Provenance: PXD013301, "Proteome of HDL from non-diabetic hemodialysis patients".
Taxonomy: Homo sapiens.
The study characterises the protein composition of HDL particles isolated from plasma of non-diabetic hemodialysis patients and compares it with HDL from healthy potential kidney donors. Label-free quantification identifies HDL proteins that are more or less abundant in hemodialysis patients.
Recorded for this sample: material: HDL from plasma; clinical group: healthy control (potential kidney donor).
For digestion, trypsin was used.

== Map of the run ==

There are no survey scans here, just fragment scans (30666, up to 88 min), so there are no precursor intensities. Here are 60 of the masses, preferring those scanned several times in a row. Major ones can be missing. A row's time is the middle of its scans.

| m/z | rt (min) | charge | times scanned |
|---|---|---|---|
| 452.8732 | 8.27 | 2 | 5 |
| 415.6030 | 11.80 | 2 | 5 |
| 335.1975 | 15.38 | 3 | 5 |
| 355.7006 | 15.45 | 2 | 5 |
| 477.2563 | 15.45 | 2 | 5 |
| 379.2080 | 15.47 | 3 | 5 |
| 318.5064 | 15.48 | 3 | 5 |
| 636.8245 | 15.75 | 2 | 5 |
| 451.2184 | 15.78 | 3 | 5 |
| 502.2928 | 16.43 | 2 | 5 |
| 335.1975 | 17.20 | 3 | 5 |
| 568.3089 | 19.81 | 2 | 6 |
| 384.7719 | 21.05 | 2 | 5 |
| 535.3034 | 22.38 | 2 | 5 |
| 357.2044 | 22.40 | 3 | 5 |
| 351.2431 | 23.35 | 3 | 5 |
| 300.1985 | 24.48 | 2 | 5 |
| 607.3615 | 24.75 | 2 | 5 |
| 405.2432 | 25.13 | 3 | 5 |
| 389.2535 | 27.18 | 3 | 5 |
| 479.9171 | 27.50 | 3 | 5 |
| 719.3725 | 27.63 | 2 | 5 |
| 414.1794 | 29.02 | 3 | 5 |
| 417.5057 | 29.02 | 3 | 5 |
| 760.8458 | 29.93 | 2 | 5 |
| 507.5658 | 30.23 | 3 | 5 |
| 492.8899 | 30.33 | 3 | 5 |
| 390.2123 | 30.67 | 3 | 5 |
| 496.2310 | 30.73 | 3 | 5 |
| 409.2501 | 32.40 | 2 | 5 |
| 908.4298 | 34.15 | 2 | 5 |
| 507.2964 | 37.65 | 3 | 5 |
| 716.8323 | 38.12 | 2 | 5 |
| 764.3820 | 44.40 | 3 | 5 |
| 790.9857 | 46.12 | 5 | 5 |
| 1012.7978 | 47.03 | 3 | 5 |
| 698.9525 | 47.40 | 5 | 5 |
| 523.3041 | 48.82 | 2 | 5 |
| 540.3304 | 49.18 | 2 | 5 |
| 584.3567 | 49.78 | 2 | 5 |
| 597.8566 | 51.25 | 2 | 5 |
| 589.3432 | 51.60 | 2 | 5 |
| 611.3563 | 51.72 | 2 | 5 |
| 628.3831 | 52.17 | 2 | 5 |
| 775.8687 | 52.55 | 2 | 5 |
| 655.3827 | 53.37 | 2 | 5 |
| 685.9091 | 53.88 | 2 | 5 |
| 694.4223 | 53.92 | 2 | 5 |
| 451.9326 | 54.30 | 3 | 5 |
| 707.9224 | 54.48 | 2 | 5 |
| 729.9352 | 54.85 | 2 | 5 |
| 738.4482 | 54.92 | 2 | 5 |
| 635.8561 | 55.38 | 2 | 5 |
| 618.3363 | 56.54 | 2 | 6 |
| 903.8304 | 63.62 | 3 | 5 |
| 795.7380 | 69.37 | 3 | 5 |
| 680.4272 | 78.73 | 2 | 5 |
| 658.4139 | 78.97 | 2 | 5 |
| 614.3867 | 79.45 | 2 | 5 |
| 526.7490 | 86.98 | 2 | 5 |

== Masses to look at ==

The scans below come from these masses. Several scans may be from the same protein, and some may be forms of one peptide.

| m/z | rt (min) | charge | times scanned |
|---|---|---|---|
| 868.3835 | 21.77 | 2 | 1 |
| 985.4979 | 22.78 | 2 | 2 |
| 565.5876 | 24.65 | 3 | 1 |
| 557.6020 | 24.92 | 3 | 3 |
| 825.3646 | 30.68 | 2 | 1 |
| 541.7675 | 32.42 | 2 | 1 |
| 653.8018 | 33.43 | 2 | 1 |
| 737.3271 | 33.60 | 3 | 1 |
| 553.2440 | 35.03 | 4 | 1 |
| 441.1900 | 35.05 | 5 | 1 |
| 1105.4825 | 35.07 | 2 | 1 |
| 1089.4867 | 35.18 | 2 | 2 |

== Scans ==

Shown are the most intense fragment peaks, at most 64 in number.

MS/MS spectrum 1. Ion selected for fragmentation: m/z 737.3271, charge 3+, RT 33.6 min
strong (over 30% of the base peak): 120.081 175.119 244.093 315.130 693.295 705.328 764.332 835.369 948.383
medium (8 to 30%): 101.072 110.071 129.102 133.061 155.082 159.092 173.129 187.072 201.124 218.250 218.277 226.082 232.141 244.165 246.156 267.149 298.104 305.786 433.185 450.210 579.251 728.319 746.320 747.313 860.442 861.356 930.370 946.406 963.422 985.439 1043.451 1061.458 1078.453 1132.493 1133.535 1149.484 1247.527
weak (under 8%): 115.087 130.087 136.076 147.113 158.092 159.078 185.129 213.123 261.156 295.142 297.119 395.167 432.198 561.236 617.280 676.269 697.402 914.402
Possible identities:
1. FFGHGAEDSLADQAANEW[+31.9898]GR - high, 90%
Source protein: Serum amyloid A-1 protein (SAA1, P0DJI8)
Explained peaks: [(101.072, "immonium Q"), (110.071, "immonium H"), (120.081, "immonium F"), (158.092, "y1-NH3"), (159.078, "int AD-CO"), (159.092, "immonium W"), (173.129, "int SL-CO"), (175.119, "y1"), (185.129, "int LA"), (187.072, "int AD"), (201.124, "int SL"), (232.141, "y2"), (244.093, "int DQ"), (267.149, "a2"), (295.142, "b2"), (315.130, "int ADQ"), (395.167, "int HGAE"), (432.198, "y3-H2O"), (433.185, "y3-NH3"), (450.210, "y3"), (561.236, "y4-H2O"), (579.251, "y4"), (617.280, "b6"), (676.269, "y5-NH3"), (693.295, "y5"), (728.319, "b7-H2O"), (746.320, "b7"), (747.313, "y6-NH3"), (764.332, "y6"), (835.369, "y7"), (861.356, "b8"), (930.370, "b9-H2O"), (946.406, "y8-NH3"), (948.383, "b9"), (963.422, "y8"), (1043.451, "b10-H2O"), (1061.458, "b10"), (1078.453, "y9"), (1132.493, "b11"), (1149.484, "y10"), (1247.527, "b12")]

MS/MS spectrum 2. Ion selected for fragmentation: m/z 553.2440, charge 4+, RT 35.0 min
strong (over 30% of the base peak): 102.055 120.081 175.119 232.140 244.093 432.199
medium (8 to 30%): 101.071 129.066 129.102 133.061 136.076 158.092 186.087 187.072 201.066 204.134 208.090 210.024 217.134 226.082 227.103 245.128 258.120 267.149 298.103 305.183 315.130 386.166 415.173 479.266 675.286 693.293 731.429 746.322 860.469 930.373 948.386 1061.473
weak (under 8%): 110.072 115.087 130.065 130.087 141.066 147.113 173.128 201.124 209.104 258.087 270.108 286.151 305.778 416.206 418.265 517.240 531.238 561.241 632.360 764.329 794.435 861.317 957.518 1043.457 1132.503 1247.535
Possible identities:
1. FFGHGAEDSLADQAANEW[+31.9898]GR - low, 40%
2. another sequence or form - low, 60%
Source protein: Serum amyloid A-1 protein (SAA1, P0DJI8), if the peptide is right
Explained peaks: [(101.071, "immonium Q"), (102.055, "immonium E"), (110.072, "immonium H"), (120.081, "immonium F"), (158.092, "y1-NH3"), (175.119, "y1"), (232.140, "y2"), (267.149, "a2"), (315.130, "int ADQ"), (386.166, "int ADQA"), (432.199, "y3-H2O"), (531.238, "b10^2+"), (561.241, "y4-H2O"), (675.286, "y5-H2O"), (693.293, "y5"), (746.322, "b7"), (764.329, "y6"), (930.373, "b9-H2O"), (948.386, "b9"), (1043.457, "b10-H2O"), (1061.473, "b10"), (1132.503, "b11"), (1247.535, "b12")]

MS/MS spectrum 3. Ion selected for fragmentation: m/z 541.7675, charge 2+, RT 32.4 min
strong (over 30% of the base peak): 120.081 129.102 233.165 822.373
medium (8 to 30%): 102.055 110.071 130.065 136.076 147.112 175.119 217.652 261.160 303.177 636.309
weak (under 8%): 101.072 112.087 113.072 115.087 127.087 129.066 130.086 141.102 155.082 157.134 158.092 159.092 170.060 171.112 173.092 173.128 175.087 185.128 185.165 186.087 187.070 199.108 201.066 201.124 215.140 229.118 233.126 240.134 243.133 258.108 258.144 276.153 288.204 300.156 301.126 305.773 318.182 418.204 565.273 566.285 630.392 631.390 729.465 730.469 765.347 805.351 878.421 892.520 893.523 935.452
Possible identities:
1. FLGEAFDGAR - very high, 99%
Source protein: Serum amyloid A-1 protein (SAA1, P0DJI8) (or a close relative)
Explained peaks: [(101.072, "int GA-CO"), (102.055, "immonium E"), (112.087, "immonium R-NH3"), (120.081, "immonium F"), (129.066, "int GA"), (158.092, "y1-NH3"), (171.112, "int LG"), (175.119, "y1"), (187.070, "int GE"), (233.165, "a2"), (258.108, "int GEA"), (261.160, "b2"), (300.156, "int LGE"), (303.177, "y3"), (318.182, "b3"), (418.204, "y4"), (565.273, "y5"), (636.309, "y6"), (765.347, "y7"), (805.351, "y8-NH3"), (822.373, "y8"), (935.452, "y9")]

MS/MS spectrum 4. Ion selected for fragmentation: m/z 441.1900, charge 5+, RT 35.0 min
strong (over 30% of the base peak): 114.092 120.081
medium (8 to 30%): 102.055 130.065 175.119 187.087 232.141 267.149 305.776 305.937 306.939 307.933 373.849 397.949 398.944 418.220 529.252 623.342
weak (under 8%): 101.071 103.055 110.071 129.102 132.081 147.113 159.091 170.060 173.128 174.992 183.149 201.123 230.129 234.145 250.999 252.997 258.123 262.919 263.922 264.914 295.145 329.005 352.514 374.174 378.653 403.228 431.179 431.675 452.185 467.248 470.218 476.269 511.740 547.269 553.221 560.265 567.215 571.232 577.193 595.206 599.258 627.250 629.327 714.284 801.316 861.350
Possible identities:
1. FFGHGAEDSLADQAANEWGR, carrying an aluminium ion in place of three protons (+23.958 Da) at an undetermined site - low, 40%
2. another sequence or form - low, 60%
Source protein: Serum amyloid A-1 protein (SAA1, P0DJI8), if the peptide is right
Explained peaks: [(101.071, "immonium Q"), (102.055, "immonium E"), (110.071, "immonium H"), (120.081, "immonium F"), (159.091, "immonium W"), (175.119, "y1"), (232.141, "y2"), (267.149, "a2"), (295.145, "b2"), (378.653, "y6^2+"), (418.220, "y3"), (431.179, "b8^2+"), (571.232, "y10^2+"), (861.350, "b8")]

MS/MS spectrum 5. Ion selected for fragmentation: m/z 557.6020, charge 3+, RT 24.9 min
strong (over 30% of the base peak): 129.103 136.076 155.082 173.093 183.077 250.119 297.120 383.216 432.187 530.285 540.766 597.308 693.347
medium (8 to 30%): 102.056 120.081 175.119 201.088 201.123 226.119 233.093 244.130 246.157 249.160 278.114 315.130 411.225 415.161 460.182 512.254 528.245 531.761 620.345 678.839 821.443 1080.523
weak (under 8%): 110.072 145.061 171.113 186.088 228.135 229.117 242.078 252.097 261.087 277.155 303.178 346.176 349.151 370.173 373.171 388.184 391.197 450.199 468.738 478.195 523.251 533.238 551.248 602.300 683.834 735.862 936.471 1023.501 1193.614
Possible identities:
1. EANYIGSDKYFHAR - very high, 99%
Source protein: Serum amyloid A-1 protein (SAA1, P0DJI8) (or a close relative)
Explained peaks: [(102.056, "a1"), (110.072, "immonium H"), (120.081, "immonium F"), (136.076, "immonium Y"), (145.061, "int GS"), (171.113, "int IG"), (173.093, "a2"), (175.119, "y1"), (183.077, "b2-H2O"), (186.088, "int AN"), (201.088, "b2"), (244.130, "int DK"), (246.157, "y2"), (249.160, "int YI-CO"), (250.119, "int NY-CO"), (277.155, "int YI"), (278.114, "int NY"), (297.120, "b3-H2O"), (315.130, "b3"), (349.151, "int ANY"), (373.171, "int IGSD"), (383.216, "y3"), (388.184, "int GSDK"), (391.197, "int NYI"), (411.225, "y6^2+"), (450.199, "a4"), (460.182, "b4-H2O"), (468.738, "y7^2+"), (478.195, "b4"), (512.254, "y8^2+"), (530.285, "y4"), (531.761, "y9-H2O^2+"), (540.766, "y9^2+"), (597.308, "y10^2+"), (678.839, "y11^2+"), (693.347, "y5"), (735.862, "y12^2+"), (821.443, "y6"), (936.471, "y7"), (1023.501, "y8"), (1080.523, "y9"), (1193.614, "y10")]

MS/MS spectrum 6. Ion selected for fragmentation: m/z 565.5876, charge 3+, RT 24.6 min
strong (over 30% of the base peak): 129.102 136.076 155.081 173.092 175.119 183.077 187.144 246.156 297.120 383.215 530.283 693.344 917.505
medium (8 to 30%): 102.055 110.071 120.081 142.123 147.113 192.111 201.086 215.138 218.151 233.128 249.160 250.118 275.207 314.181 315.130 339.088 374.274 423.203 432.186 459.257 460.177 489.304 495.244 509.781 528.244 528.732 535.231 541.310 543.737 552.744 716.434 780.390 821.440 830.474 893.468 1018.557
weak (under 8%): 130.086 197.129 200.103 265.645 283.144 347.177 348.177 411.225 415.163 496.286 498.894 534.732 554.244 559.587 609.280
Relative to scan 5, the neutral mass is about 23.96 Da heavier. Recurring here: that scan's b3, y1, y2, y3, y4, y5, y6 and y6^2+. Shifted by that mass, divided by the ion's charge: scan 5's y9^2+ to 552.744, y10^2+ to 609.280.
Possible identities:
1. EANYIGSDKYFHAR with an aluminium ion in place of three protons (+23.958 Da) (unlocalised) - high, 90%
Source protein: Serum amyloid A-1 protein (SAA1, P0DJI8) (or a close relative)
Explained peaks: [(102.055, "a1"), (110.071, "immonium H"), (120.081, "immonium F"), (136.076, "immonium Y"), (173.092, "a2"), (175.119, "y1"), (183.077, "b2-H2O"), (192.111, "y3^2+"), (201.086, "b2"), (246.156, "y2"), (265.645, "y4^2+"), (297.120, "b3-H2O"), (315.130, "b3"), (347.177, "y5^2+"), (383.215, "y3"), (411.225, "y6^2+"), (460.177, "b4-H2O"), (498.894, "y12^3+"), (530.283, "y4"), (543.737, "y9-H2O^2+"), (552.744, "y9^2+"), (559.587, "p-H2O^3+"), (609.280, "y10^2+"), (693.344, "y5"), (821.440, "y6")]

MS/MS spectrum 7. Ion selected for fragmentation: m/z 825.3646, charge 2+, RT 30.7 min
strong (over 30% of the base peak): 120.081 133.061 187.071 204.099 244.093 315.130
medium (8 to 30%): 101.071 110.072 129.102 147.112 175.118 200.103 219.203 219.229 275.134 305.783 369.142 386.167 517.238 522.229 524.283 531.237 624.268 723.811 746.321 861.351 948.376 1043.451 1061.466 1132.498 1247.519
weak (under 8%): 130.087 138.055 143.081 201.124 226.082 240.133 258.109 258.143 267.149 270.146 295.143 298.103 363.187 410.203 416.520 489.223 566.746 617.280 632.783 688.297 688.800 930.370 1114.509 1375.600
Against scan 1, the neutral mass is about 560.24 Da lighter. Recurring here: scan 1's b2, b6, b7, b8, b9, b10, b11 and b12.
Possible identities:
1. FFGHGAEDSLADQAAN - very high, 99%
Source protein: Serum amyloid A-1 protein (SAA1, P0DJI8)
Explained peaks: [(101.071, "immonium Q"), (110.072, "immonium H"), (120.081, "immonium F"), (133.061, "y1"), (143.081, "int AA"), (187.071, "y2-NH3"), (200.103, "int QA"), (201.124, "int SL"), (204.099, "y2"), (244.093, "int DQ"), (258.109, "y3-NH3"), (267.149, "a2"), (275.134, "y3"), (295.143, "b2"), (315.130, "int ADQ"), (386.167, "y4-NH3"), (489.223, "b4"), (522.229, "b10-H2O^2+"), (531.237, "b10^2+"), (566.746, "b11^2+"), (617.280, "b6"), (624.268, "b12^2+"), (688.297, "b13^2+"), (688.800, "b13^2+ 13C"), (723.811, "b14^2+"), (746.321, "b7"), (861.351, "b8"), (930.370, "b9-H2O"), (948.376, "b9"), (1043.451, "b10-H2O"), (1061.466, "b10"), (1114.509, "b11-H2O"), (1132.498, "b11"), (1247.519, "b12"), (1375.600, "b13")]

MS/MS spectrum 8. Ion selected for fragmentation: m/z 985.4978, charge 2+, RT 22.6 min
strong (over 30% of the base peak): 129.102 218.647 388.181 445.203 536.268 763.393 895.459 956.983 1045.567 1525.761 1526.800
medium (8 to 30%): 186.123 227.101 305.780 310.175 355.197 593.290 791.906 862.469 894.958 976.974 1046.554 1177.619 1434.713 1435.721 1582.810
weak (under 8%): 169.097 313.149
Possible identities:
1. [+57.0215]-SGKDPNHFRPAGLPEKY - very low, 20%
2. SGK[+57.0215]DPNHFRPAGLPEKY - very low, 15%
3. another sequence or form - moderate, 65%
Source protein: Serum amyloid A-1 protein (SAA1, P0DJI8), if the peptide is right
Explained peaks for the leading candidate: [(169.097, "int PA"), (186.123, "int GK"), (227.101, "int PE"), (310.175, "y2"), (313.149, "b3-NH3"), (355.197, "int PEK"), (445.203, "b4"), (536.268, "y4"), (763.393, "y13^2+"), (894.958, "b16^2+"), (895.459, "b16^2+ 13C"), (976.974, "p-NH3^2+"), (1177.619, "y10"), (1434.713, "b13"), (1435.721, "b13 13C"), (1525.761, "y13")]

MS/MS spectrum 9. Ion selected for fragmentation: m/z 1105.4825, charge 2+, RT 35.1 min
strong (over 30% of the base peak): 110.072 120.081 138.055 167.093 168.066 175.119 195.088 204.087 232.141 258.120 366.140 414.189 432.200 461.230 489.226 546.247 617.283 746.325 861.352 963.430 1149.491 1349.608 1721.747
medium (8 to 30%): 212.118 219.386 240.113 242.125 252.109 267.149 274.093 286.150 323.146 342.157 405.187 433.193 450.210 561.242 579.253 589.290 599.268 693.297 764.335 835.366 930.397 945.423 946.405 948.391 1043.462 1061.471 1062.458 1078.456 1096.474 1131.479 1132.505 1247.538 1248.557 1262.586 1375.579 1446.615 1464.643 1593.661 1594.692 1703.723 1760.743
Same neutral mass as scan 1, in a different charge state. Shared peaks include that scan's y3, y4, y5, y6, y7, y8, y9 and y10.
Possible identities:
1. FFGHGAEDSLADQAANEW[+31.9898]GR - high, 90%
Source protein: Serum amyloid A-1 protein (SAA1, P0DJI8)
Explained peaks: [(110.072, "immonium H"), (120.081, "immonium F"), (167.093, "int GH-CO"), (175.119, "y1"), (195.088, "int GH"), (232.141, "y2"), (252.109, "int GHG"), (267.149, "a2"), (323.146, "int GHGA"), (342.157, "int FGH"), (432.200, "y3-H2O"), (450.210, "y3"), (461.230, "a4"), (489.226, "b4"), (546.247, "b5"), (561.242, "y4-H2O"), (579.253, "y4"), (589.290, "a6"), (599.268, "b6-H2O"), (617.283, "b6"), (693.297, "y5"), (746.325, "b7"), (764.335, "y6"), (835.366, "y7"), (861.352, "b8"), (945.423, "y8-H2O"), (946.405, "y8-NH3"), (948.391, "b9"), (963.430, "y8"), (1043.462, "b10-H2O"), (1061.471, "b10"), (1078.456, "y9"), (1096.474, "p-H2O^2+"), (1131.479, "y10-H2O"), (1132.505, "b11"), (1149.491, "y10"), (1247.538, "b12"), (1262.586, "y11"), (1349.608, "y12"), (1375.579, "b13"), (1446.615, "b14"), (1464.643, "y13"), (1593.661, "y14"), (1703.723, "y16-H2O"), (1721.747, "y16"), (1760.743, "b17")]

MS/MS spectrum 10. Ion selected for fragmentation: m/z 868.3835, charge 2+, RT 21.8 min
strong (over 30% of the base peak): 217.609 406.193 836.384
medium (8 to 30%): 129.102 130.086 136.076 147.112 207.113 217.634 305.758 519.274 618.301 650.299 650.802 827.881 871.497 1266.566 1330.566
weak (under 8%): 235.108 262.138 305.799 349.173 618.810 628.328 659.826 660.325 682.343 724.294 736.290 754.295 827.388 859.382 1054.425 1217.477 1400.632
Possible identities:
1. AYSDM[+15.9949]REANYIGSDK - very high, 99%
Source protein: Serum amyloid A-1 protein (SAA1, P0DJI8) (or a close relative)
Explained peaks: [(129.102, "y1-H2O"), (130.086, "y1-NH3"), (136.076, "immonium Y"), (147.112, "y1"), (207.113, "a2"), (235.108, "b2"), (262.138, "y2"), (349.173, "y3"), (406.193, "y4"), (519.274, "y5"), (618.301, "y11-CH4SO^2+"), (650.299, "y11^2+"), (650.802, "y11^2+ 13C"), (682.343, "y6"), (836.384, "p-CH4SO^2+"), (859.382, "p-H2O^2+"), (1054.425, "b9"), (1217.477, "b10"), (1266.566, "b11-CH4SO"), (1330.566, "b11")]

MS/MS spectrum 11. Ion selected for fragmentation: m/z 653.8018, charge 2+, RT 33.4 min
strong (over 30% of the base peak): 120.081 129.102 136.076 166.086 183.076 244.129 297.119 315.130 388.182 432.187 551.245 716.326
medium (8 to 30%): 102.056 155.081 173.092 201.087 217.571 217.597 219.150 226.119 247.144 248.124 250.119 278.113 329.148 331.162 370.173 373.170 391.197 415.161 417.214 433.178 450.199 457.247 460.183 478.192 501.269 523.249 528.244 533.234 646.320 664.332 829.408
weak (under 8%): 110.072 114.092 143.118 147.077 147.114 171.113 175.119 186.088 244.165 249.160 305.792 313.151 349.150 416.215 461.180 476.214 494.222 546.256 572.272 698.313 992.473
Relative to scan 5, the neutral mass is about 364.20 Da lighter. Shared peaks include scan 5's b2, b3 and b4. Shifted by that mass: scan 5's y4 to 166.086 (y1 here), y5 to 329.148 (y2 here), y6 to 457.247 (y3 here), y7 to 572.272 (y4 here), y9 to 716.326 (y6 here).
Possible identities:
1. EANYIGSDKYF - very high, 99%
Source protein: Serum amyloid A-1 protein (SAA1, P0DJI8) (or a close relative)
Explained peaks: [(102.056, "a1"), (120.081, "immonium F"), (136.076, "immonium Y"), (143.118, "int IG-CO"), (166.086, "y1"), (171.113, "int IG"), (173.092, "a2"), (183.076, "b2-H2O"), (186.088, "int AN"), (201.087, "b2"), (244.129, "int DK"), (250.119, "int NY-CO"), (278.113, "int NY"), (297.119, "b3-H2O"), (313.151, "int SDK-H2O"), (315.130, "b3"), (329.148, "y2"), (331.162, "int SDK"), (349.150, "int ANY"), (373.170, "int IGSD"), (388.182, "int GSDK"), (391.197, "int NYI"), (450.199, "a4"), (457.247, "y3"), (460.183, "b4-H2O"), (478.192, "b4"), (494.222, "int SDKY"), (572.272, "y4"), (698.313, "y6-H2O"), (716.326, "y6"), (829.408, "y7"), (992.473, "y8")]

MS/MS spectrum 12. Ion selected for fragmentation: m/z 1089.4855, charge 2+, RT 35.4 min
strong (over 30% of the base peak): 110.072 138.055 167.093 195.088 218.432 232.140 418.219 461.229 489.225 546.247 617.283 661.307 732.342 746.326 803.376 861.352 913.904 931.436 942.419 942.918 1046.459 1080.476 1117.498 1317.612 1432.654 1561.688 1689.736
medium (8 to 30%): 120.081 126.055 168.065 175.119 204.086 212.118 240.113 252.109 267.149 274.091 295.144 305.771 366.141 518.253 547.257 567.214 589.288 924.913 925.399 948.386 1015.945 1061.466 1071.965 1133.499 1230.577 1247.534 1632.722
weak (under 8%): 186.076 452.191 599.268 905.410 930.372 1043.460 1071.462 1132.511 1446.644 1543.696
Against scan 9, this peptide measures about 31.99 Da lighter. The peaks in common include scan 9's b8, b9, b10, b11, b12, b14, y1 and y2. Shifted by that mass: scan 9's y3 to 418.219, y4 to 547.257, y5 to 661.307, y6 to 732.342, y7 to 803.376.
Possible identities:
1. FFGHGAEDSLADQAANEWGR - very high, 99%
Source protein: Serum amyloid A-1 protein (SAA1, P0DJI8)
Explained peaks: [(110.072, "immonium H"), (120.081, "immonium F"), (167.093, "int GH-CO"), (175.119, "y1"), (195.088, "int GH"), (232.140, "y2"), (252.109, "int GHG"), (267.149, "a2"), (295.144, "b2"), (418.219, "y3"), (461.229, "a4"), (489.225, "b4"), (518.253, "a5"), (546.247, "b5"), (547.257, "y4"), (589.288, "a6"), (599.268, "b6-H2O"), (617.283, "b6"), (661.307, "y5"), (732.342, "y6"), (746.326, "b7"), (803.376, "y7"), (861.352, "b8"), (913.904, "y17^2+"), (930.372, "b9-H2O"), (931.436, "y8"), (942.419, "y18^2+"), (942.918, "y18^2+ 13C"), (948.386, "b9"), (1015.945, "y19^2+"), (1043.460, "b10-H2O"), (1046.459, "y9"), (1061.466, "b10"), (1080.476, "p-H2O^2+"), (1117.498, "y10"), (1132.511, "b11"), (1230.577, "y11"), (1247.534, "b12"), (1317.612, "y12"), (1432.654, "y13"), (1446.644, "b14"), (1543.696, "y14-H2O"), (1561.688, "y14"), (1632.722, "y15"), (1689.736, "y16")]

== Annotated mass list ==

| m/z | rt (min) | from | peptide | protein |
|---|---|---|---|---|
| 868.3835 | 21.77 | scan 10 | AYSDM[+15.9949]REANYIGSDK | SAA1 (or a close relative) |
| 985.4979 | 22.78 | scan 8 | [+57.0215]-SGKDPNHFRPAGLPEKY (only a guess) | SAA1, if the peptide is right |
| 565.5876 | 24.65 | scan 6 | EANYIGSDKYFHAR plus an aluminium ion in place of three protons (+23.958 Da), site not determined | SAA1 (or a close relative) |
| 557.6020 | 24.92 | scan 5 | EANYIGSDKYFHAR | SAA1 (or a close relative) |
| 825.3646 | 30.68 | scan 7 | FFGHGAEDSLADQAAN | SAA1 |
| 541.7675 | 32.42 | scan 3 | FLGEAFDGAR | SAA1 (or a close relative) |
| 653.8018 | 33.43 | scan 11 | EANYIGSDKYF | SAA1 (or a close relative) |
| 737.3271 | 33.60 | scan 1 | FFGHGAEDSLADQAANEW[+31.9898]GR | SAA1 |
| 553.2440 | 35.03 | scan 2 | FFGHGAEDSLADQAANEW[+31.9898]GR (only a guess) | SAA1, if the peptide is right |
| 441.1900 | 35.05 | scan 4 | FFGHGAEDSLADQAANEWGR + an aluminium ion in place of three protons (+23.958 Da) (site open) (only a guess) | SAA1, if the peptide is right |
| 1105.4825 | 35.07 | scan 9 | FFGHGAEDSLADQAANEW[+31.9898]GR | SAA1 |
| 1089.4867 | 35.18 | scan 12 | FFGHGAEDSLADQAANEWGR | SAA1 |

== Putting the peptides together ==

- Scans 1, 3, 5, 6, 7, 9, 10, 11 and 12: 6 peptides of Serum amyloid A-1 protein (SAA1, P0DJI8). These scans cover residues 24-33, 38-57 and 86-105 of its 122 residues. 4 of the peptides could also come from a close relative. Scans 2, 4 and 8 may belong here too.